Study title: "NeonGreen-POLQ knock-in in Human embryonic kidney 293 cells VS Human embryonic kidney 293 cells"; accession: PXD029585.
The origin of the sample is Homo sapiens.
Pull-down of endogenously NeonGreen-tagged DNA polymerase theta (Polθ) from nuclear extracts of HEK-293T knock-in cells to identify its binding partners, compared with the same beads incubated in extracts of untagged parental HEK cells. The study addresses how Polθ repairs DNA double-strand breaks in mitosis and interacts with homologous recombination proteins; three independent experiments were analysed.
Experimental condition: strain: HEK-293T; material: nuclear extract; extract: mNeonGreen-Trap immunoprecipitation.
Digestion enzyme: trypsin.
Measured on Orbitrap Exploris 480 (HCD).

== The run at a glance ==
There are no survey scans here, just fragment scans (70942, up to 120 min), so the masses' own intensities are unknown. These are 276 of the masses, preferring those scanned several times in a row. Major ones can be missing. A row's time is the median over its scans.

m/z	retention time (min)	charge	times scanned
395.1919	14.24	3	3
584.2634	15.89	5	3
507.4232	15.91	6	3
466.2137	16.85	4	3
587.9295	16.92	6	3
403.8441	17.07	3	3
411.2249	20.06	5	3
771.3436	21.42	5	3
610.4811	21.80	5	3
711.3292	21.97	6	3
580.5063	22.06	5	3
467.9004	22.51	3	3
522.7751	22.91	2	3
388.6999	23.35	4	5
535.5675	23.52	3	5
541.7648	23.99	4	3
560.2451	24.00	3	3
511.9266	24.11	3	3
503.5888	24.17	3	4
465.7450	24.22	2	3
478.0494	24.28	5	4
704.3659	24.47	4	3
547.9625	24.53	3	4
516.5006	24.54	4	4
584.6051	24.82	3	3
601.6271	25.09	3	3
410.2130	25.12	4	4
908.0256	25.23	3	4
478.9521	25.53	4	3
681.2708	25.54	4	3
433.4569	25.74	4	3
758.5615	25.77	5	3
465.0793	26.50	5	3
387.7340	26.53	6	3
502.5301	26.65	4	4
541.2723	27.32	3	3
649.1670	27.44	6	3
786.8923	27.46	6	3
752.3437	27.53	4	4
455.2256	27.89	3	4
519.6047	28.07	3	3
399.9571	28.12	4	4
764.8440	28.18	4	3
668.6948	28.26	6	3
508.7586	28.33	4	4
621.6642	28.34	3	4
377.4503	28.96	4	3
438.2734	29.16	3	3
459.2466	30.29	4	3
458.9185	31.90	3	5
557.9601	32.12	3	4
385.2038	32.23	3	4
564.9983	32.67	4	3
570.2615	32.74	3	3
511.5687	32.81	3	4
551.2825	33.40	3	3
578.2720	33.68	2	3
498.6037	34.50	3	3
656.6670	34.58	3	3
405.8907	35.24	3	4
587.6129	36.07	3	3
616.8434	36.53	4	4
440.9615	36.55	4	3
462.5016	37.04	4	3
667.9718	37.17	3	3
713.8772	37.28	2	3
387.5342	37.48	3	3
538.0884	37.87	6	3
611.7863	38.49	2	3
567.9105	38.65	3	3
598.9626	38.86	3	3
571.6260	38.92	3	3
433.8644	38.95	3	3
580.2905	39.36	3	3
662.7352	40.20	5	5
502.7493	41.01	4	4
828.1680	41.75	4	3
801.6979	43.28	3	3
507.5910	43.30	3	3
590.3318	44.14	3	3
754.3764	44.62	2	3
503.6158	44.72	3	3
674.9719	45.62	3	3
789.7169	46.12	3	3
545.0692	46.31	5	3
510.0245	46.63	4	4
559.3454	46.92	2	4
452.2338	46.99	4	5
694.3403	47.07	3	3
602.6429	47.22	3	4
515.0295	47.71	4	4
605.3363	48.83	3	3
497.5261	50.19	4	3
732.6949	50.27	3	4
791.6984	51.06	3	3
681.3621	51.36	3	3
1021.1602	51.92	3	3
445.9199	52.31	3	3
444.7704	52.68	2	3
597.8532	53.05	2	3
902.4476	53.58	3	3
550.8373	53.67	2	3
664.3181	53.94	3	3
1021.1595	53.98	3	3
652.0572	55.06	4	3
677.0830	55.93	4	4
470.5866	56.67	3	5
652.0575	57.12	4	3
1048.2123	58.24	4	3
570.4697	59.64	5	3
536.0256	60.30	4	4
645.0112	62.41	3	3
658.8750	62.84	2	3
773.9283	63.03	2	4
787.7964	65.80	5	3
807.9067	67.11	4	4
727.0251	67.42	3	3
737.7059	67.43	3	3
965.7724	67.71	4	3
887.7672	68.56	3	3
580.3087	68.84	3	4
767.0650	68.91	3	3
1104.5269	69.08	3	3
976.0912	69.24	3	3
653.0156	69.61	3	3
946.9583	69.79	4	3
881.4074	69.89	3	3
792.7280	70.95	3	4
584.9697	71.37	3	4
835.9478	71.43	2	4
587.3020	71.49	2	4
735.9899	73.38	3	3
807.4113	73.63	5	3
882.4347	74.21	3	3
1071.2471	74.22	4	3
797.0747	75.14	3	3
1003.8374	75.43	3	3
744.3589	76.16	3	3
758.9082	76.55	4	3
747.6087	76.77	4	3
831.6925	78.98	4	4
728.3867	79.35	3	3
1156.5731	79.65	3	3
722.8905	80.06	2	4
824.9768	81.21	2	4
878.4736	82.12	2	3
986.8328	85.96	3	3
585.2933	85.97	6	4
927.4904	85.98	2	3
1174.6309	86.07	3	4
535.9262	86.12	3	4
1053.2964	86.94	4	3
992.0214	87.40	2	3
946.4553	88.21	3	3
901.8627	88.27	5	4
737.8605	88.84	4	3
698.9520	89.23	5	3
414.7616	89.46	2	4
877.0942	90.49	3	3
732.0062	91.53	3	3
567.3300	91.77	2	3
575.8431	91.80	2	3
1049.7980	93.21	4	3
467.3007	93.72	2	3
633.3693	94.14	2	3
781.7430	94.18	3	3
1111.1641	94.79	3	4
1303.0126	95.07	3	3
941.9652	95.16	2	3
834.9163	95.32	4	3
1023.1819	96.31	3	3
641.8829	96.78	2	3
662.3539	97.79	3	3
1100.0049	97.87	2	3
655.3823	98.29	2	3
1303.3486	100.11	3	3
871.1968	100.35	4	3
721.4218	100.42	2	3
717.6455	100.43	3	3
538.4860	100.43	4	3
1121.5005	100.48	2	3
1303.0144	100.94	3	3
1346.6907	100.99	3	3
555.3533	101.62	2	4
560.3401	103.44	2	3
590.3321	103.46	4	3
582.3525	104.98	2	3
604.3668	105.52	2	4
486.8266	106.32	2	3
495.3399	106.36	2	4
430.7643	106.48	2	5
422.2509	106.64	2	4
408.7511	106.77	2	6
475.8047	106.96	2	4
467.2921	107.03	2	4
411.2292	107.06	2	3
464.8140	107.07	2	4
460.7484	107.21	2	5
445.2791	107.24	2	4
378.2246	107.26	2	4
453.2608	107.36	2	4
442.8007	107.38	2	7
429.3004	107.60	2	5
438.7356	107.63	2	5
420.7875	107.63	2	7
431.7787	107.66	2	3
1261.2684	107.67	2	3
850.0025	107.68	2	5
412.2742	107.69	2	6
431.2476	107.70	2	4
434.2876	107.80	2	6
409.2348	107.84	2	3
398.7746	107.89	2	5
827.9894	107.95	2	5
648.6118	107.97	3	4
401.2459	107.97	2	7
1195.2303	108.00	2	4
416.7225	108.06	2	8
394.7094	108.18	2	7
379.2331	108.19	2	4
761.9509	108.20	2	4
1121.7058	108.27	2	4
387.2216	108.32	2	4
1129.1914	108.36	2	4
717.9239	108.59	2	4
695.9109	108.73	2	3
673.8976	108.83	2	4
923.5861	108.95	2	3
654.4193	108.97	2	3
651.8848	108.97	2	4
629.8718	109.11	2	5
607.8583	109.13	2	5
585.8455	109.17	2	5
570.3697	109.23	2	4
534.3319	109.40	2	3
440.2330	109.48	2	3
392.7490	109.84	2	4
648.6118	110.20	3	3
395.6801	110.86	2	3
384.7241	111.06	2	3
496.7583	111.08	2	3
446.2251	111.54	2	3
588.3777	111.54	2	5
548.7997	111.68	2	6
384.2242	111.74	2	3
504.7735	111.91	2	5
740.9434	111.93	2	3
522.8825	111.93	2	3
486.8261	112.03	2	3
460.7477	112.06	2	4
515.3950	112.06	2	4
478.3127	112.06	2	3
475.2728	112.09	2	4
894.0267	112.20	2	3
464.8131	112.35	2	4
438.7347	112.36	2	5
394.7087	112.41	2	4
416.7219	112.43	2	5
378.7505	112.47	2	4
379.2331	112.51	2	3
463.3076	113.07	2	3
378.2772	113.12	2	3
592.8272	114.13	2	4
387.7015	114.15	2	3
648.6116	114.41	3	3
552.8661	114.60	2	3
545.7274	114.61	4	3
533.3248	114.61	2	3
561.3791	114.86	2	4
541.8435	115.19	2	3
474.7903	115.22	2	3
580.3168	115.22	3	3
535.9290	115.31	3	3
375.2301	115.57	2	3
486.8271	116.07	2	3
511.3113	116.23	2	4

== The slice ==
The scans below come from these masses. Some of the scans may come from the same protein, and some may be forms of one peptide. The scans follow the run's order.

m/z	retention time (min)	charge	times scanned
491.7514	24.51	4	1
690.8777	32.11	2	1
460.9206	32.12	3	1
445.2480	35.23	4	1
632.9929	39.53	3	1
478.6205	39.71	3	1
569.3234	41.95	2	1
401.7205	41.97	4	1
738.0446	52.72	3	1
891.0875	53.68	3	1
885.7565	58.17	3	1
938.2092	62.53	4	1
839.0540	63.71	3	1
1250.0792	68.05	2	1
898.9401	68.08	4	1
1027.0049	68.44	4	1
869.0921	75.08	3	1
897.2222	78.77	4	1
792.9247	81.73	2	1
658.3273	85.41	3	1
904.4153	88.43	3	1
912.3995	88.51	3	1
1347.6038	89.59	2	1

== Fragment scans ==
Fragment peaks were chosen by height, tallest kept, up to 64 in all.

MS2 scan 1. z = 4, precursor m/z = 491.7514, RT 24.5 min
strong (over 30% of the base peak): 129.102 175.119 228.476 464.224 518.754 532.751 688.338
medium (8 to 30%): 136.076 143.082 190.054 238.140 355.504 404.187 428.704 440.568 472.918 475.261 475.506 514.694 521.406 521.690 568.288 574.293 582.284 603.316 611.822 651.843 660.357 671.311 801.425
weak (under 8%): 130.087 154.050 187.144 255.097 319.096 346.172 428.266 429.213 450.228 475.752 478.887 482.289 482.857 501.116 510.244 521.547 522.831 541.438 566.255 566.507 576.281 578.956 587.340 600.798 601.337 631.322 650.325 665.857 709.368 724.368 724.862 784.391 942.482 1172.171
Interpreted peaks:
* 175.119 = y1
* 355.504 = b9+++
* 404.187 = y3
* 428.704 = b7++
* 464.224 = b8++
* 532.751 = b9++
* 574.293 = y5
* 582.284 = b10++
* 671.311 = y6-NH3
* 688.338 = y6
* 724.368 = b13++
* 784.391 = y7-NH3
* 801.425 = y7
Proposed peptides:
* RNEGRNEAHVLNGINDR (confidence 99%)
Protein: NEDD4-binding protein 2-like 2 (N4BP2L2, Q92802)

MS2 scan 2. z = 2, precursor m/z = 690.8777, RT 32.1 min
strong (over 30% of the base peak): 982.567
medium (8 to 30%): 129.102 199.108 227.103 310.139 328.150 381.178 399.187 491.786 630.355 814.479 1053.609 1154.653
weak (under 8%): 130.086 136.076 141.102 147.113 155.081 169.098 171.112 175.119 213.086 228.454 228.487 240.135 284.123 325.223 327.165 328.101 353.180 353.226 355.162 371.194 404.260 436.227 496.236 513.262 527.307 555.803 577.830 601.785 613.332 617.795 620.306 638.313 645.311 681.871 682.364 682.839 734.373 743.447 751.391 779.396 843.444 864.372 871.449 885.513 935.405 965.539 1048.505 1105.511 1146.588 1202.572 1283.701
Interpreted peaks:
* 141.102 = int(AP-CO)
* 169.098 = int(AP)
* 175.119 = y1
* 199.108 = a2
* 227.103 = b2
* 240.135 = int(APA)
* 310.139 = b3-H2O
* 328.150 = b3
* 371.194 = a4
* 381.178 = b4-H2O
* 399.187 = b4
* 404.260 = y3
* 491.786 = y9++
* 496.236 = b5
* 527.307 = y10++
* 577.830 = y11++
* 613.332 = y5-NH3
* 620.306 = b7-H2O
* 630.355 = y5
* 638.313 = b7
* 681.871 = parent-H2O++
* 682.364 = parent-NH3++
* 743.447 = y6
* 751.391 = b8
* 814.479 = y7
* 885.513 = y8
* 965.539 = y9-NH3
* 982.567 = y9
* 1053.609 = y10
* 1154.653 = y11
* 1283.701 = y12
Proposed peptides:
* PETAPAAIPETKR (confidence 99%)
Protein: Double-stranded RNA-specific adenosine deaminase (ADAR, P55265)

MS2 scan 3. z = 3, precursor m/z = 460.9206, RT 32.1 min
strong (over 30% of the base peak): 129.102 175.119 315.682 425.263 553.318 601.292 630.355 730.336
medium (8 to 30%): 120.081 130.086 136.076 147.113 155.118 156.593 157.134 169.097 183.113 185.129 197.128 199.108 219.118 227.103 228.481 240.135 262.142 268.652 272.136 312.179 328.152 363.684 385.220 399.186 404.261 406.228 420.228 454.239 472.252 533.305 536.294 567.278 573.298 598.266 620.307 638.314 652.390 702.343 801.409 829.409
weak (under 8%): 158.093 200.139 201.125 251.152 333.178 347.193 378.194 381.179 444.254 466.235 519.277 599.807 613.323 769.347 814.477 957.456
Same neutral mass as scan 2, in a different charge state and at about the same time. The peaks in common include scan 2's b2, b3, b4, b7, y1, y3, y5 and y7.
Interpreted peaks:
* 158.093 = y1-NH3
* 175.119 = y1
* 199.108 = a2
* 227.103 = b2
* 240.135 = int(APA)
* 315.682 = y5++
* 328.152 = b3
* 381.179 = b4-H2O
* 399.186 = b4
* 404.261 = y3
* 533.305 = y4
* 567.278 = b6
* 620.307 = b7-H2O
* 630.355 = y5
* 638.314 = b7
* 814.477 = y7
Proposed peptides:
* PETAPAAIPETKR (confidence 99%)
Protein: Double-stranded RNA-specific adenosine deaminase (ADAR, P55265)

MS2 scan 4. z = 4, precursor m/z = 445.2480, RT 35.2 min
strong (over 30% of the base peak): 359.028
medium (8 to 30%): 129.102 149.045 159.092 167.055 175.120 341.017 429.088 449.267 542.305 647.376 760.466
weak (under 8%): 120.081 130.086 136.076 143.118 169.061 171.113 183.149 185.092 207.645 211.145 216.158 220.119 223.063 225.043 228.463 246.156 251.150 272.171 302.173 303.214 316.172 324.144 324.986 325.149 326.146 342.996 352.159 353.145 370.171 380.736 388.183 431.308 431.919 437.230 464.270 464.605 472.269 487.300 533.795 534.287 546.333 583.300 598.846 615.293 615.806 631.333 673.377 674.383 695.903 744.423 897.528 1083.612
Interpreted peaks:
* 159.092 = W immonium
* 169.061 = b2-NH3
* 175.120 = y1
* 207.645 = y3-NH3++
* 216.158 = y3++
* 303.214 = y2
* 370.171 = b4-H2O
* 380.736 = y6++
* 388.183 = b4
* 431.308 = y3
* 431.919 = y10+++
* 437.230 = int(IWH)
* 449.267 = y7++
* 464.270 = y11+++
* 464.605 = y11+++ isotope
* 533.795 = y8-NH3++
* 542.305 = y8++
* 546.333 = y4
* 598.846 = y9++
* 631.333 = int(PPIWH)
* 647.376 = y5
* 695.903 = y11++
* 744.423 = int(PPIWHL)
* 760.466 = y6
* 897.528 = y7
* 1083.612 = y8
Proposed peptides:
* QGTTPPIWHLTDKKR (confidence 99%)
Protein: Double-stranded RNA-specific adenosine deaminase (ADAR, P55265)

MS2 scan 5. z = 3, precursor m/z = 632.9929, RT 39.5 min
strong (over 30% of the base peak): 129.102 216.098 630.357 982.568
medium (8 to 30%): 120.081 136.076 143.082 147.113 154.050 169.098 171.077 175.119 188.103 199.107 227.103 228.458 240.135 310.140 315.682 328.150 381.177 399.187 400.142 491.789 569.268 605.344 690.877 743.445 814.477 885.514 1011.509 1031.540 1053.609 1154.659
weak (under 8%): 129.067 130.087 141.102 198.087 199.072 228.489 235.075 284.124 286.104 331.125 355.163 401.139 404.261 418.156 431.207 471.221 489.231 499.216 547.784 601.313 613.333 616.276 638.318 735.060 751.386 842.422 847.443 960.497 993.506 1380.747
Relative to scan 2, this peptide measures about 516.22 Da heavier. Shared peaks include that scan's y5, y6, y7, y8, y9, y9++, y10 and y11.
Interpreted peaks:
* 141.102 = int(AP-CO)
* 143.082 = int(AA)
* 169.098 = int(AP)
* 175.119 = y1
* 188.103 = a2
* 198.087 = b2-H2O
* 199.072 = b2-NH3
* 199.107 = int(PE-CO)
* 216.098 = b2
* 227.103 = int(PE)
* 240.135 = int(APA)
* 310.140 = int(PET-H2O)
* 315.682 = y5++
* 328.150 = int(PET)
* 331.125 = b3
* 399.187 = int(N[Deamidated]SVP)
* 400.142 = b4-H2O
* 404.261 = y3
* 418.156 = b4
* 491.789 = y9++
* 499.216 = b5-H2O
* 613.333 = y5-NH3
* 630.357 = y5
* 690.877 = y13++
* 743.445 = y6
* 814.477 = y7
* 885.514 = y8
* 982.568 = y9
* 1053.609 = y10
* 1154.659 = y11
* 1380.747 = y13
Proposed peptides:
* NTN[Deamidated]SVPETAPAAIPETKR (confidence 95%)
Protein: Double-stranded RNA-specific adenosine deaminase (ADAR, P55265)

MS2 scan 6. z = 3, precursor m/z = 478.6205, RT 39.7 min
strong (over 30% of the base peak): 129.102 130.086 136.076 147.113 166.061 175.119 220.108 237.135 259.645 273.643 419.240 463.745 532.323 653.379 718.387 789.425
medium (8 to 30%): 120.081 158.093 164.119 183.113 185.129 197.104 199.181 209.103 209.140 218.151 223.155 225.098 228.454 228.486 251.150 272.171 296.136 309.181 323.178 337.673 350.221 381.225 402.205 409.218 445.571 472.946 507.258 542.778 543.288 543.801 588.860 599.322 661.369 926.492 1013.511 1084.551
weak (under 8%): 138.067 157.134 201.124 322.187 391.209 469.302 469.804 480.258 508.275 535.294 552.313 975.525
Interpreted peaks:
* 129.102 = y1-H2O
* 130.086 = y1-NH3
* 136.076 = Y immonium
* 147.113 = y1
* 201.124 = y2-NH3
* 218.151 = y2
* 472.946 = parent-NH3+++
* 532.323 = y9++
* 543.801 = b9-NH3++
* 552.313 = b9++
* 588.860 = y10++
* 653.379 = y11++
Proposed peptides:
* KEINRVLYSLAK (confidence 99%)
Protein: Double-stranded RNA-specific adenosine deaminase (ADAR, P55265)

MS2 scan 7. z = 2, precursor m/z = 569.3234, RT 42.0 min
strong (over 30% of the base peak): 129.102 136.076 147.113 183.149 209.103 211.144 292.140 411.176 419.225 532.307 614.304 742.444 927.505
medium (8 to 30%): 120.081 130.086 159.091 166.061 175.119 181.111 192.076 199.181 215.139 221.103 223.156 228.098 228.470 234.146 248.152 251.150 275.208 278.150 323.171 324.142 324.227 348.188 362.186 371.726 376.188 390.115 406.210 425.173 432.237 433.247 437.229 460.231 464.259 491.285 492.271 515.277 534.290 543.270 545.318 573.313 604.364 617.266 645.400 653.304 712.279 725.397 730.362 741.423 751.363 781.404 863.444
Interpreted peaks:
* 129.102 = y1-H2O
* 130.086 = y1-NH3
* 147.113 = y1
* 159.091 = W immonium
* 183.149 = a2
* 211.144 = b2
* 275.208 = y2
* 437.229 = int(IWH)
* 464.259 = y7++
* 491.285 = y4
* 534.290 = b4
* 604.364 = y5
* 741.423 = y6
* 863.444 = b7
* 927.505 = y7
Proposed peptides:
* PIWHLTDKK (confidence 99%)
Protein: Double-stranded RNA-specific adenosine deaminase (ADAR, P55265)

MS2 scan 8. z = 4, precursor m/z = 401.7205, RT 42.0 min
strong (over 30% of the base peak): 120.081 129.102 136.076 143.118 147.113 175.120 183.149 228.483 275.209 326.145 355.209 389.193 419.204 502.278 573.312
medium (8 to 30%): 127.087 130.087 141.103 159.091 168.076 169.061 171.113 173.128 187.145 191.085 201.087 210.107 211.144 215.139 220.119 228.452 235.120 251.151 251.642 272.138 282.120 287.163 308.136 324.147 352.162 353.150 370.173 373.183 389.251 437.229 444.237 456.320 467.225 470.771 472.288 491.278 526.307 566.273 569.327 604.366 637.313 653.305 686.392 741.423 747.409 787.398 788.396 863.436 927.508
Interpreted peaks:
* 129.102 = y1-H2O
* 130.087 = y1-NH3
* 147.113 = y1
* 159.091 = W immonium
* 168.076 = b2-H2O
* 169.061 = b2-NH3
* 275.209 = y2
* 352.162 = b4-H2O
* 353.150 = b4-NH3
* 370.173 = b4
* 437.229 = int(IWH)
* 467.225 = b5
* 491.278 = y4
* 569.327 = y9++
* 604.366 = y5
* 741.423 = y6
* 863.436 = b8
* 927.508 = y7
Proposed peptides:
* QGT[Dehydrated]TPPIWHLTDKK (confidence 45%)
* QGTT[Dehydrated]PPIWHLTDKK (confidence 45%)
These differ only in where the modification sits.
Protein: Double-stranded RNA-specific adenosine deaminase (ADAR, P55265)

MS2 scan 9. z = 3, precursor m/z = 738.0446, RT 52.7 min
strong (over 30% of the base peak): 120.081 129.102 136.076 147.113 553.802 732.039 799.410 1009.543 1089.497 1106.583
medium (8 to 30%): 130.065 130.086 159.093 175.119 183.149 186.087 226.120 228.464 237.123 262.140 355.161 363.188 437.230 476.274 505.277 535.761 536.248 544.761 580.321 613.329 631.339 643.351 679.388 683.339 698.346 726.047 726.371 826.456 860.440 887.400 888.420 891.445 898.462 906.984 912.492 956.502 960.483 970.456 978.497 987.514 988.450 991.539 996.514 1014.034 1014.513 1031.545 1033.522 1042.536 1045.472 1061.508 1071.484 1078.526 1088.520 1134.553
Interpreted peaks:
* 129.102 = y1-H2O
* 130.086 = y1-NH3
* 136.076 = Y immonium
* 147.113 = y1
* 159.093 = W immonium
* 186.087 = b2
* 262.140 = y2
* 363.188 = y3
* 437.230 = int(IWH)
* 476.274 = y4
* 505.277 = y8++
* 544.761 = b10-H2O++
* 553.802 = y9++
* 613.329 = y5
* 631.339 = int(PPIWH)
* 698.346 = b13-H2O++
* 732.039 = parent-H2O+++
* 799.410 = y6
* 887.400 = b8-NH3
* 898.462 = y15-NH3++
* 906.984 = y15++
* 912.492 = y7
* 956.502 = y16++
* 988.450 = b9-NH3
* 991.539 = y8-H2O
* 1009.543 = y8
* 1014.034 = y17++
* 1033.522 = b18++
* 1042.536 = y18++
* 1088.520 = b10-H2O
* 1089.497 = b10-NH3
* 1106.583 = y9
Proposed peptides:
* QGDVYRQGTTPPIWHLTDK (confidence 99%)
Protein: Double-stranded RNA-specific adenosine deaminase (ADAR, P55265)

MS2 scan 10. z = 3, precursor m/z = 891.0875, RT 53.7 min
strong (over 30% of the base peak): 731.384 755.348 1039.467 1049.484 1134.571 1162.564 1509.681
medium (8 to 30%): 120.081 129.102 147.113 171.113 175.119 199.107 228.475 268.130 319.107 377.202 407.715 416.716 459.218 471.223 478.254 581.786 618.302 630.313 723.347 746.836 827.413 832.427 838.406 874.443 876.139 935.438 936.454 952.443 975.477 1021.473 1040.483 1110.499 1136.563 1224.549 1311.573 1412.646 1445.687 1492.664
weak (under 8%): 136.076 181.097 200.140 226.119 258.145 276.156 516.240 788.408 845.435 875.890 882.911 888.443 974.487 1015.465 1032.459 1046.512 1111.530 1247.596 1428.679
Interpreted peaks:
* 120.081 = F immonium
* 129.102 = y1-H2O
* 147.113 = y1
* 171.113 = int(PT-CO)
* 181.097 = int(PT-H2O)
* 199.107 = int(PT)
* 258.145 = y2-H2O
* 276.156 = y2
* 319.107 = int(TCN)
* 377.202 = y3
* 407.715 = b7-H2O++
* 416.716 = b7++
* 459.218 = b8-H2O++
* 471.223 = b4
* 478.254 = y4
* 516.240 = b9-H2O++
* 581.786 = b10++
* 618.302 = b5
* 630.313 = b11++
* 723.347 = y14-CH4SO++
* 731.384 = b6
* 746.836 = y14-NH3++
* 755.348 = y14++
* 832.427 = b7
* 838.406 = y7
* 888.443 = y8-CH4SO
* 935.438 = b8
* 952.443 = y8
* 975.477 = y9-CH4SO
* 1021.473 = y9-H2O
* 1032.459 = b9-NH3
* 1039.467 = y9
* 1046.512 = y10-CH4SO
* 1049.484 = b9
* 1110.499 = y10
* 1134.571 = a10
* 1162.564 = b10
* 1224.549 = y11
* 1311.573 = y12
* 1412.646 = y13
* 1445.687 = y14-CH4SO
* 1492.664 = y14-NH3
* 1509.681 = y14
Proposed peptides:
* RNAEFLTCNIPTSNASNNM[Oxidation]VTTEK (confidence 99%)
Protein: Double-stranded RNA-specific adenosine deaminase (ADAR, P55265)

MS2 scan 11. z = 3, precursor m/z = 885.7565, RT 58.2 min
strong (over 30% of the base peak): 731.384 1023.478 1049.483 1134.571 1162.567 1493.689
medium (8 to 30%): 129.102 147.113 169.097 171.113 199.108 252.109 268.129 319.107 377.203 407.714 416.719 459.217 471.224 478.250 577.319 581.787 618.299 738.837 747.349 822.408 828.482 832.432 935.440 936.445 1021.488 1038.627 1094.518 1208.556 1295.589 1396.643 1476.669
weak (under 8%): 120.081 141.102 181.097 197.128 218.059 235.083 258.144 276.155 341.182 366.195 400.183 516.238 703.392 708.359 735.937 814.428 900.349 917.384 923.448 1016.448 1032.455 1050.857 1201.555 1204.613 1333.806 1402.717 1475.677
Against scan 10, this peptide measures about 15.99 Da lighter. Recurring here: that scan's b8, b9, b10, b10++, y1, y2, y3 and y4. Shifted by that mass: scan 10's y7 to 822.408, y8 to 936.445, y9 to 1023.478, y10 to 1094.518, y11 to 1208.556.
Interpreted peaks:
* 120.081 = F immonium
* 129.102 = y1-H2O
* 147.113 = y1
* 171.113 = int(PT-CO)
* 181.097 = int(PT-H2O)
* 199.108 = int(PT)
* 218.059 = int(CN)
* 258.144 = y2-H2O
* 276.155 = y2
* 319.107 = int(TCN)
* 366.195 = b6++
* 377.203 = y3
* 400.183 = int(PTSN)
* 407.714 = b7-H2O++
* 416.719 = b7++
* 459.217 = b8-H2O++
* 478.250 = y4
* 516.238 = b9-H2O++
* 577.319 = y5
* 581.787 = b10++
* 618.299 = b5
* 703.392 = a6
* 708.359 = y6
* 731.384 = b6
* 738.837 = y14-NH3++
* 747.349 = y14++
* 814.428 = b7-H2O
* 822.408 = y7
* 832.432 = b7
* 935.440 = b8
* 936.445 = y8
* 1021.488 = a9
* 1023.478 = y9
* 1032.455 = b9-NH3
* 1049.483 = b9
* 1094.518 = y10
* 1134.571 = a10
* 1162.567 = b10
* 1208.556 = y11
* 1295.589 = y12
* 1396.643 = y13
* 1475.677 = y14-H2O
* 1476.669 = y14-NH3
* 1493.689 = y14
Proposed peptides:
* RNAEFLTCNIPTSNASNNMVTTEK (confidence 99%)
Protein: Double-stranded RNA-specific adenosine deaminase (ADAR, P55265)

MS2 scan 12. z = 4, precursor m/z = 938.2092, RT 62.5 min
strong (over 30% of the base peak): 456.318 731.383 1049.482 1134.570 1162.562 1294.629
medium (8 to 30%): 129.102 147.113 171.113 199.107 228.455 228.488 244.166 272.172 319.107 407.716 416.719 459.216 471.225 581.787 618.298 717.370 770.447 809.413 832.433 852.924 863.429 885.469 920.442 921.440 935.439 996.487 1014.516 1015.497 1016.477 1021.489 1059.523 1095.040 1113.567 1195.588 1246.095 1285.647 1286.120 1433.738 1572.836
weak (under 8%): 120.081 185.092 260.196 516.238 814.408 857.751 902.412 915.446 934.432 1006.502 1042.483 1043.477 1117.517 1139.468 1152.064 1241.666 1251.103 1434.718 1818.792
Against scan 11, the neutral mass is about 1094.56 Da heavier. The peaks in common include that scan's b6, b7, b7++, b8, b9, b10, b10++ and y1. Moved by the same mass, divided by the ion's charge: that scan's y14++ to 1294.629 (y24++ here).
Interpreted peaks:
* 120.081 = F immonium
* 129.102 = y1-H2O
* 147.113 = y1
* 171.113 = int(PT-CO)
* 199.107 = int(PT)
* 260.196 = y2
* 319.107 = int(TCN)
* 407.716 = b7-H2O++
* 416.719 = b7++
* 456.318 = y4
* 459.216 = b8-H2O++
* 471.225 = b4
* 516.238 = b9-H2O++
* 581.787 = b10++
* 618.298 = b5
* 731.383 = b6
* 770.447 = y7
* 814.408 = b7-H2O
* 832.433 = b7
* 863.429 = y24+++
* 885.469 = y8
* 935.439 = b8
* 996.487 = y9-H2O
* 1014.516 = y9
* 1021.489 = a9
* 1049.482 = b9
* 1059.523 = y19++
* 1095.040 = y20++
* 1113.567 = y10
* 1134.570 = a10
* 1152.064 = y21++
* 1162.562 = b10
* 1195.588 = y22++
* 1241.666 = y11
* 1246.095 = y23++
* 1286.120 = y24-NH3++
* 1294.629 = y24++
Proposed peptides:
* RNAEFLTCNIPTSNASNNMVTTEKVEN[Deamidated]GQEPVIK (confidence 98%)
Protein: Double-stranded RNA-specific adenosine deaminase (ADAR, P55265)

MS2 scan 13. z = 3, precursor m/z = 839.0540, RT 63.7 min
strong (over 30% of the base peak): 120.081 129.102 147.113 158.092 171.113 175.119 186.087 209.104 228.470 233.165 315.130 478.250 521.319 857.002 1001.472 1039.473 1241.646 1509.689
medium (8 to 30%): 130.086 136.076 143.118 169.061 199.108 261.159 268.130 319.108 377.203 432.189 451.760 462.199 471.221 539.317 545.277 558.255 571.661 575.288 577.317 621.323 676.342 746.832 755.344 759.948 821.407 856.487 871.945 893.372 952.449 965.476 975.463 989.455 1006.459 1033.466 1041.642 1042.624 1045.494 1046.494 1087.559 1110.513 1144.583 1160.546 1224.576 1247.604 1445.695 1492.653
Relative to scan 10, this peptide measures about 156.10 Da lighter. Recurring here: scan 10's y3, y4, y8, y9, y10, y11, y14 and y14++. Moved by the same mass: that scan's b4 to 315.130 (b3 here), b5 to 462.199 (b4 here), b6 to 575.288 (b5 here), b7 to 676.342 (b6 here), b9 to 893.372 (b8 here).
Interpreted peaks:
* 120.081 = F immonium
* 129.102 = y1-H2O
* 130.086 = y1-NH3
* 147.113 = y1
* 158.092 = a2
* 169.061 = b2-NH3
* 171.113 = int(PT-CO)
* 186.087 = b2
* 199.108 = int(PT)
* 233.165 = int(FL-CO)
* 261.159 = int(FL)
* 315.130 = b3
* 319.108 = int(TCN)
* 377.203 = y3
* 432.189 = int(LTCN)
* 462.199 = b4
* 471.221 = int(PTSNA)
* 478.250 = y4
* 558.255 = b5-NH3
* 575.288 = b5
* 577.317 = y5
* 676.342 = b6
* 746.832 = y14-NH3++
* 755.344 = y14++
* 893.372 = b8
* 952.449 = y8
* 989.455 = b9-NH3
* 1006.459 = b9
* 1039.473 = y9
* 1110.513 = y10
* 1224.576 = y11
* 1445.695 = y14-CH4SO
* 1492.653 = y14-NH3
* 1509.689 = y14
Proposed peptides:
* NAEFLTCNIPTSNASNNM[Oxidation]VTTEK (confidence 99%)
Protein: Double-stranded RNA-specific adenosine deaminase (ADAR, P55265)

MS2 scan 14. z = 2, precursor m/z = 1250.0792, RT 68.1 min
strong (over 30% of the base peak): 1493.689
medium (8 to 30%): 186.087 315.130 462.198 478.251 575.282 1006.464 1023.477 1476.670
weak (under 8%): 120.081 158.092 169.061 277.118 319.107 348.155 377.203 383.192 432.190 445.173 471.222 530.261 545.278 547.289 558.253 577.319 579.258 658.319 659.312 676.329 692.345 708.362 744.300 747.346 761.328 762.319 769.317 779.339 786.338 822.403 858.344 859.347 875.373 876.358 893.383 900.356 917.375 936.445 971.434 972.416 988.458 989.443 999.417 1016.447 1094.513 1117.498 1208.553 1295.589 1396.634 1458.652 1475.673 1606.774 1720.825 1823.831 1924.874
Compared with scan 13, the neutral mass is about 16.00 Da lighter. The peaks in common include scan 13's b4, b5, b6, b8, b9, y3, y4 and y5. Shifted by that mass: that scan's y8 to 936.445, y9 to 1023.477, y10 to 1094.513, y11 to 1208.553, y14 to 1493.689.
Interpreted peaks:
* 120.081 = F immonium
* 158.092 = a2
* 169.061 = b2-NH3
* 186.087 = b2
* 277.118 = int(EF)
* 315.130 = b3
* 319.107 = int(TCN)
* 348.155 = int(AEF)
* 377.203 = y3
* 432.190 = int(LTCN)
* 445.173 = b4-NH3
* 462.198 = b4
* 471.222 = int(PTSNA)
* 478.251 = y4
* 547.289 = a5
* 558.253 = b5-NH3
* 575.282 = b5
* 577.319 = y5
* 658.319 = b6-H2O
* 676.329 = b6
* 708.362 = y6
* 747.346 = y14++
* 761.328 = b7-H2O
* 762.319 = b7-NH3
* 779.339 = b7
* 822.403 = y7
* 875.373 = b8-H2O
* 876.358 = b8-NH3
* 893.383 = b8
* 936.445 = y8
* 988.458 = b9-H2O
* 989.443 = b9-NH3
* 1006.464 = b9
* 1023.477 = y9
* 1094.513 = y10
* 1208.553 = y11
* 1295.589 = y12
* 1396.634 = y13
* 1475.673 = y14-H2O
* 1476.670 = b14
* 1493.689 = y14
* 1606.774 = y15
* 1720.825 = y16
* 1823.831 = y17
* 1924.874 = y18
Proposed peptides:
* NAEFLTCNIPTSNASNNMVTTEK (confidence 99%)
Protein: Double-stranded RNA-specific adenosine deaminase (ADAR, P55265)

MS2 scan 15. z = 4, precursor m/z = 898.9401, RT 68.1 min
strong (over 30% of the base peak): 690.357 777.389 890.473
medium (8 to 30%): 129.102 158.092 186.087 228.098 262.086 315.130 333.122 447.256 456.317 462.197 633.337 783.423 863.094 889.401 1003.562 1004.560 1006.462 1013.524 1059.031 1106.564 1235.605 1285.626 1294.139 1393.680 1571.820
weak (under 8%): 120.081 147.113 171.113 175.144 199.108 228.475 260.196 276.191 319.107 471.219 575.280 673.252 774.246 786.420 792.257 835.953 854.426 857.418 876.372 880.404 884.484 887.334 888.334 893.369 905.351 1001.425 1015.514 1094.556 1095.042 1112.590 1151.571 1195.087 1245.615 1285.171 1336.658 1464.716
Compared with scan 14, this peptide measures about 1093.59 Da heavier. The peaks in common include that scan's b2, b3, b4, b5 and b9. Moved by the same mass, divided by the ion's charge: scan 14's y4 to 1571.820 (y14 here), y14++ to 1294.139 (y24++ here).
Interpreted peaks:
* 120.081 = F immonium
* 129.102 = y1-H2O
* 147.113 = y1
* 158.092 = a2
* 186.087 = b2
* 260.196 = y2
* 315.130 = b3
* 319.107 = int(TCN)
* 456.317 = y4
* 462.197 = b4
* 471.219 = int(PTSNA)
* 575.280 = b5
* 786.420 = y14++
* 835.953 = y15++
* 863.094 = y24+++
* 884.484 = y8
* 1006.462 = b9
* 1013.524 = y9
* 1015.514 = y18++
* 1059.031 = y19++
* 1094.556 = y20++
* 1112.590 = y10
* 1151.571 = y21++
* 1195.087 = y22++
* 1245.615 = y23++
* 1285.626 = y24-NH3++
* 1294.139 = y24++
* 1571.820 = y14
Proposed peptides:
* NAEFLTCNIPTSNASNNMVTTEKVENGQEPVIK (confidence 99%)
Protein: Double-stranded RNA-specific adenosine deaminase (ADAR, P55265)

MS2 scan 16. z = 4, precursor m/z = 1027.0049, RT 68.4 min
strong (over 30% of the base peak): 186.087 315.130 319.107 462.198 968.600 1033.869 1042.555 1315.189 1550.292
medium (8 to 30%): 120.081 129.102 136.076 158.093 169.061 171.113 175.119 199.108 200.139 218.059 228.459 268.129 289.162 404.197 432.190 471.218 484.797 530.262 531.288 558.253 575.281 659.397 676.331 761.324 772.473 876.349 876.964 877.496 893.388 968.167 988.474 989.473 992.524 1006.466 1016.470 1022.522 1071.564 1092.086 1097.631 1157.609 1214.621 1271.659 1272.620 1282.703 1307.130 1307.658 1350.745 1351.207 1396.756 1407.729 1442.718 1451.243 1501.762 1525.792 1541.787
Compared with scan 15, this peptide measures about 512.26 Da heavier. The peaks in common include scan 15's b2, b3, b4, b5 and b9. Moved by the same mass, divided by the ion's charge: scan 15's y2 to 772.473 (y6 here), y8 to 1396.756 (y12 here), y9 to 1525.792 (y13 here), y14++ to 1042.555 (y18++ here), y15++ to 1092.086 (y19++ here).
Interpreted peaks:
* 120.081 = F immonium
* 158.093 = a2
* 169.061 = b2-NH3
* 171.113 = int(PT-CO)
* 175.119 = y1
* 186.087 = b2
* 199.108 = int(PT)
* 218.059 = int(CN)
* 289.162 = y2
* 315.130 = b3
* 319.107 = int(TCN)
* 432.190 = int(LTCN)
* 462.198 = b4
* 471.218 = int(PTSNA)
* 484.797 = y8++
* 531.288 = y4
* 558.253 = b5-NH3
* 575.281 = b5
* 676.331 = b6
* 761.324 = b7-H2O
* 772.473 = y6
* 876.349 = b8-NH3
* 893.388 = b8
* 968.600 = y8
* 988.474 = b9-H2O
* 989.473 = b9-H2O isotope
* 1006.466 = b9
* 1022.522 = parent-H2O++++
* 1033.869 = y28+++
* 1042.555 = y18++
* 1071.564 = y29+++
* 1092.086 = y19++
* 1097.631 = y9
* 1157.609 = y20++
* 1214.621 = y21++
* 1271.659 = y22++
* 1282.703 = y11
* 1315.189 = y23++
* 1396.756 = y12
* 1407.729 = y25++
* 1442.718 = y26-NH3++
* 1451.243 = y26++
* 1501.762 = y27++
* 1525.792 = y13
* 1541.787 = y28-NH3++
* 1550.292 = y28++
Proposed peptides:
* NAEFLTCNIPTSNASNNMVTTEKVENGQEPVIKLENR (confidence 99%)
Protein: Double-stranded RNA-specific adenosine deaminase (ADAR, P55265)

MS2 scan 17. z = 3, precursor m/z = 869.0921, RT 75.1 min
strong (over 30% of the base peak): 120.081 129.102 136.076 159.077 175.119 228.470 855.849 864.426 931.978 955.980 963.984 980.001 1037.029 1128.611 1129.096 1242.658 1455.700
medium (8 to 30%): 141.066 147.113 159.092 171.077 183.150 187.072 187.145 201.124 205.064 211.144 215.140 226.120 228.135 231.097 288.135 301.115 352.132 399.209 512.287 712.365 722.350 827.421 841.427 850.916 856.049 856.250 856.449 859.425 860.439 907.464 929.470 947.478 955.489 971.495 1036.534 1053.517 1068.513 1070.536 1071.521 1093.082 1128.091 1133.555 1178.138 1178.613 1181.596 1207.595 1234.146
Interpreted peaks:
* 120.081 = F immonium
* 141.066 = b2-CH4SO
* 175.119 = y1
* 205.064 = b2
* 288.135 = b3-CH4SO
* 352.132 = b3
* 399.209 = y3
* 512.287 = y4
* 850.916 = y15++
* 907.464 = y16++
* 947.478 = y17-NH3++
* 955.980 = y17++
* 1053.517 = y9-NH3
* 1068.513 = y19-NH3++
* 1070.536 = y9
* 1207.595 = y10
* 1455.700 = y12
Proposed peptides:
* M[Oxidation]GFTELPLTGSTFHDQIAMLSHR (confidence 99%)
Protein: a variant or close relative of Double-stranded RNA-specific adenosine deaminase (ADAR, P55265)

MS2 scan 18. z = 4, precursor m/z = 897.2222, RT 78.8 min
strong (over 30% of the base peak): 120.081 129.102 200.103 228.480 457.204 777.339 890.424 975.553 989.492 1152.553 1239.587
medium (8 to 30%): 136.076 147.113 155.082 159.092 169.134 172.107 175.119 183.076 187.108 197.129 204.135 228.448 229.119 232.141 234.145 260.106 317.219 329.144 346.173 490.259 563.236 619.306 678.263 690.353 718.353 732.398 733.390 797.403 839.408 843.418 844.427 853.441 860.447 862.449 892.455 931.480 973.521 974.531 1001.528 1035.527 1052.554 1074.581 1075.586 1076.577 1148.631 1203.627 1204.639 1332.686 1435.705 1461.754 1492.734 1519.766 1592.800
Interpreted peaks:
* 129.102 = y1-H2O
* 136.076 = Y immonium
* 147.113 = y1
* 159.092 = W immonium
* 172.107 = a2
* 183.076 = b2-NH3
* 187.108 = y2-NH3
* 200.103 = b2
* 204.135 = y2
* 317.219 = y3
* 839.408 = b8-NH3
* 975.553 = y9
* 1035.527 = b10-NH3
* 1052.554 = b10
Proposed peptides:
* QAIDQGRSPVIIDNTNIQAWEMKPYVEVAIGK at M+2 (confidence 55%)
* other (confidence 45%)
Protein: NEDD4-binding protein 2-like 2 (N4BP2L2, Q92802), if the peptide is right

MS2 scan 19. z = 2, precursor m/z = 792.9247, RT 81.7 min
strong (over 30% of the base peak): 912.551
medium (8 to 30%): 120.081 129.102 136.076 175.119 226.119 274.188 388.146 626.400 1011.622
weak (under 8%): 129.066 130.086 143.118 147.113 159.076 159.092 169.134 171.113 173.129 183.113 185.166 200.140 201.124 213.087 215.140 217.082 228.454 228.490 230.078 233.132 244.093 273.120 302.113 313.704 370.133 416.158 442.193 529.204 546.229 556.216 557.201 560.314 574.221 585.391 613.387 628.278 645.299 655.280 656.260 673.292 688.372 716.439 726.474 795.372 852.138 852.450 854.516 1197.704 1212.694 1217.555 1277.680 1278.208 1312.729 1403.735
Interpreted peaks:
* 159.076 = b2
* 159.092 = W immonium
* 173.129 = int(VT-CO)
* 175.119 = y1
* 183.113 = int(VT-H2O)
* 201.124 = int(VT)
* 215.140 = int(TI)
* 230.078 = int(ND)
* 273.120 = b3
* 274.188 = y2
* 302.113 = int(DW)
* 370.133 = b4-H2O
* 388.146 = b4
* 416.158 = int(NDW)
* 546.229 = a5
* 556.216 = b5-H2O
* 557.201 = b5-NH3
* 574.221 = b5
* 645.299 = a6
* 655.280 = b6-H2O
* 673.292 = b6
* 912.551 = y8
* 1011.622 = y9
* 1197.704 = y10
* 1312.729 = y11
Proposed peptides:
* TGNDWVPVTIIDVR (confidence 99%)
Protein: NEDD4-binding protein 2-like 2 (N4BP2L2, Q92802)

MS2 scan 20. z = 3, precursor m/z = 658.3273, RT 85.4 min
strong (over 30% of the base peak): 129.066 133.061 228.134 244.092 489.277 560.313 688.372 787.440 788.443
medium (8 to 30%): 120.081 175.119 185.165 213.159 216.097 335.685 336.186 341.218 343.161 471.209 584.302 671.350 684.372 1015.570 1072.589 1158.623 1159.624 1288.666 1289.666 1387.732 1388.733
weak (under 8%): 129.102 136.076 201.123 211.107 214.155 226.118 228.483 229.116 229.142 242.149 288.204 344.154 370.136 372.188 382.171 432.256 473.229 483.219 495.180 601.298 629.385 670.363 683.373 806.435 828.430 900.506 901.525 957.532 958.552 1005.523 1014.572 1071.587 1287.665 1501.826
Interpreted peaks:
* 120.081 = F immonium
* 129.102 = y1-H2O
* 136.076 = Y immonium
* 201.123 = y2-NH3
* 601.298 = y12-NH3++
* 1005.523 = y10
Proposed peptides:
* ICDYLFNVSDSSALNLAK (confidence 60%)
* other (confidence 40%)
Protein: Double-stranded RNA-specific adenosine deaminase (ADAR, P55265), if the peptide is right

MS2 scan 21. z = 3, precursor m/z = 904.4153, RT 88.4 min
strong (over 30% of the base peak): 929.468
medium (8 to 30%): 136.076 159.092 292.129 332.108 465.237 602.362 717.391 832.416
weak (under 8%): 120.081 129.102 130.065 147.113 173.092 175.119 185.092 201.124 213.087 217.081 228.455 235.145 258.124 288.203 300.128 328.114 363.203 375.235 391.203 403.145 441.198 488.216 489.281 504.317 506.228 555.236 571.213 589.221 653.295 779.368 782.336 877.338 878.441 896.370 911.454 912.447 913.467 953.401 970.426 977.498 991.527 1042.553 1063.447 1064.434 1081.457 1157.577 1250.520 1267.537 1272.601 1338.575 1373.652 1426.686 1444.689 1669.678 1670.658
Interpreted peaks:
* 120.081 = F immonium
* 136.076 = Y immonium
* 159.092 = W immonium
* 173.092 = int(AT)
* 175.119 = y1
* 185.092 = int(PD-CO)
* 201.124 = int(SI)
* 213.087 = int(PD)
* 217.081 = int(TD)
* 258.124 = int(WA)
* 288.203 = y2
* 292.129 = b3
* 300.128 = int(NGQ)
* 328.114 = int(PDD)
* 332.108 = int(TDD)
* 375.235 = y3
* 403.145 = int(ATDD)
* 441.198 = int(DDIP)
* 465.237 = y8++
* 488.216 = b5-H2O
* 489.281 = y4
* 506.228 = b5
* 555.236 = int(PDDLN)
* 602.362 = y5
* 653.295 = b6
* 717.391 = y6
* 782.336 = b7
* 832.416 = y7
* 896.370 = b8
* 911.454 = y8-H2O
* 912.447 = y8-NH3
* 929.468 = y8
* 953.401 = b9
* 1042.553 = y9
* 1063.447 = b10-H2O
* 1064.434 = b10-NH3
* 1081.457 = b10
* 1157.577 = y10
* 1250.520 = b11-NH3
* 1267.537 = b11
* 1272.601 = y11
* 1338.575 = b12
* 1373.652 = y12
* 1426.686 = y13-H2O
* 1444.689 = y13
* 1669.678 = b15
Proposed peptides:
* AGYVDFENGQWATDDIPDDLNSIR (confidence 99%)
Protein: Double-stranded RNA-specific adenosine deaminase (ADAR, P55265)

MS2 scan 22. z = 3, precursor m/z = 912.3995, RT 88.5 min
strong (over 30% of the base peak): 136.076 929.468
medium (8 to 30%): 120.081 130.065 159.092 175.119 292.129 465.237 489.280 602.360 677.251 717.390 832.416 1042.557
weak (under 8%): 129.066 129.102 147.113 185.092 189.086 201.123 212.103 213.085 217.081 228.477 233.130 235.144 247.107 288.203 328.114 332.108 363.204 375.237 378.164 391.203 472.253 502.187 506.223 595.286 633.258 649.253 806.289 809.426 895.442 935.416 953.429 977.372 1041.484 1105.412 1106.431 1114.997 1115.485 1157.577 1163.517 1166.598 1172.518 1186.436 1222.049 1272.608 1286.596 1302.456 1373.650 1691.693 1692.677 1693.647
Against scan 21, this peptide measures about 23.95 Da heavier. The peaks in common include that scan's y6, y7, y8, y8++, y9, y10, y11 and y12. Moved by the same mass: scan 21's b7 to 806.289, b10 to 1105.412, b15 to 1693.647.
Interpreted peaks:
* 120.081 = F immonium
* 129.066 = b2
* 136.076 = Y immonium
* 159.092 = W immonium
* 175.119 = y1
* 185.092 = int(PD-CO)
* 189.086 = int(TD-CO)
* 201.123 = int(SI)
* 213.085 = int(PD)
* 217.081 = int(TD)
* 288.203 = y2
* 292.129 = b3
* 328.114 = int(PDD)
* 332.108 = int(TDD)
* 363.204 = a4
* 375.237 = y3
* 378.164 = int(YVD)
* 391.203 = b4
* 465.237 = y8++
* 472.253 = y4-NH3
* 489.280 = y4
* 506.223 = b5
* 602.360 = y5
* 717.390 = y6
* 806.289 = b7
* 832.416 = y7
* 929.468 = y8
* 1042.557 = y9
* 1105.412 = b10
* 1115.485 = y19++
* 1157.577 = y10
* 1272.608 = y11
* 1373.650 = y12
* 1693.647 = b15
Proposed peptides:
* AGYVDFENGQWATDDIPDDLNSIR + an aluminium ion in place of three protons (+23.958 Da) (site open) (confidence 90%)
Protein: Double-stranded RNA-specific adenosine deaminase (ADAR, P55265)

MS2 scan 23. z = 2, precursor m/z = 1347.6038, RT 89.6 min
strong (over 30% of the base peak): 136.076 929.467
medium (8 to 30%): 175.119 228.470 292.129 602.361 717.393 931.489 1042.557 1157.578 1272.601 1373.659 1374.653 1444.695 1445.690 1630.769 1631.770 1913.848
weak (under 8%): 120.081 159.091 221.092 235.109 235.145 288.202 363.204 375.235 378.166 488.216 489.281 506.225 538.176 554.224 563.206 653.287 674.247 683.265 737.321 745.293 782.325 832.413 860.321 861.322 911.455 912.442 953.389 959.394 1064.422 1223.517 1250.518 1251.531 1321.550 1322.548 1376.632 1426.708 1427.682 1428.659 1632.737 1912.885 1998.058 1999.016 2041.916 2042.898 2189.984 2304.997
Against scan 21, this peptide measures about 17.03 Da lighter. Shared peaks include scan 21's y6, y7, y8, y9, y10, y11, y12 and y13. Shifted by that mass: that scan's b10 to 1064.422, b11 to 1250.518, b12 to 1321.550.
Interpreted peaks:
* 120.081 = F immonium
* 136.076 = Y immonium
* 159.091 = W immonium
* 175.119 = y1
* 221.092 = int(GY)
* 288.202 = y2
* 292.129 = b3
* 375.235 = y3
* 378.166 = int(YVD)
* 488.216 = b5-H2O
* 489.281 = y4
* 506.225 = b5
* 602.361 = y5
* 653.287 = b6
* 717.393 = y6
* 782.325 = b7
* 832.413 = y7
* 911.455 = y8-H2O
* 912.442 = y8-NH3
* 929.467 = y8
* 953.389 = b9
* 1042.557 = y9
* 1064.422 = b10
* 1157.578 = y10
* 1250.518 = b11
* 1251.531 = b11 isotope
* 1272.601 = y11
* 1321.550 = b12
* 1322.548 = b12 isotope
* 1373.659 = y12
* 1374.653 = y12 isotope
* 1426.708 = y13-H2O
* 1427.682 = y13-NH3
* 1444.695 = y13
* 1445.690 = y13 isotope
* 1630.769 = y14
* 1631.770 = y14 isotope
* 1912.885 = y17
* 2041.916 = y18
Proposed peptides:
* AGYVDFENGQ[Ammonia-loss]WATDDIPDDLNSIR (confidence 55%)
* AGYVDFEN[Ammonia-loss]GQWATDDIPDDLNSIR (confidence 20%)
* other (confidence 25%)
These differ only in where the modification sits.
Protein: Double-stranded RNA-specific adenosine deaminase (ADAR, P55265), if the peptide is right

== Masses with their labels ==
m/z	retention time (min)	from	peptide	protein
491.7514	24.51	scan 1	RNEGRNEAHVLNGINDR	N4BP2L2
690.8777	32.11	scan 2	PETAPAAIPETKR	ADAR
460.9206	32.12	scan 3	PETAPAAIPETKR	ADAR
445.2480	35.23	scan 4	QGTTPPIWHLTDKKR	ADAR
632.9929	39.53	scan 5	NTN[Deamidated]SVPETAPAAIPETKR	ADAR
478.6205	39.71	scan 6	KEINRVLYSLAK	ADAR
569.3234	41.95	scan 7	PIWHLTDKK	ADAR
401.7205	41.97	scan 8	QGT[Dehydrated]TPPIWHLTDKK (site uncertain)	ADAR
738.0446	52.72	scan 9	QGDVYRQGTTPPIWHLTDK	ADAR
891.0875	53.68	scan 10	RNAEFLTCNIPTSNASNNM[Oxidation]VTTEK	ADAR
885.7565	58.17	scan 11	RNAEFLTCNIPTSNASNNMVTTEK	ADAR
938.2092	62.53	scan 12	RNAEFLTCNIPTSNASNNMVTTEKVEN[Deamidated]GQEPVIK	ADAR
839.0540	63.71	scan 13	NAEFLTCNIPTSNASNNM[Oxidation]VTTEK	ADAR
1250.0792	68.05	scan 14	NAEFLTCNIPTSNASNNMVTTEK	ADAR
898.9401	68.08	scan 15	NAEFLTCNIPTSNASNNMVTTEKVENGQEPVIK	ADAR
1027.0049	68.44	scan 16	NAEFLTCNIPTSNASNNMVTTEKVENGQEPVIKLENR	ADAR
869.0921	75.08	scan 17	M[Oxidation]GFTELPLTGSTFHDQIAMLSHR	a variant or close relative of ADAR
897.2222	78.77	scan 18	QAIDQGRSPVIIDNTNIQAWEMKPYVEVAIGK at M+2 (uncertain)	N4BP2L2, if the peptide is right
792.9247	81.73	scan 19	TGNDWVPVTIIDVR	N4BP2L2
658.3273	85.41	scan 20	ICDYLFNVSDSSALNLAK (uncertain)	ADAR, if the peptide is right
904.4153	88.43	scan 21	AGYVDFENGQWATDDIPDDLNSIR	ADAR
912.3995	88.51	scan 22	AGYVDFENGQWATDDIPDDLNSIR with an aluminium ion in place of three protons (+23.958 Da) (unlocalised)	ADAR
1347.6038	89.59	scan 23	AGYVDFENGQ[Ammonia-loss]WATDDIPDDLNSIR (uncertain)	ADAR, if the peptide is right

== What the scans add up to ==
- Scans 1 and 19: 2 peptides of NEDD4-binding protein 2-like 2 (N4BP2L2, Q92802). These scans cover residues 50-63 and 136-152 of its 583 residues. Scan 18 may belong here too.
- Scans 2, 3, 4, 5, 6, 7, 8, 9, 10, 11, 12, 13, 14, 15, 16, 17, 21 and 22: 14 peptides of Double-stranded RNA-specific adenosine deaminase (ADAR, P55265) or of its close relatives. Scans 20 and 23 may belong here too.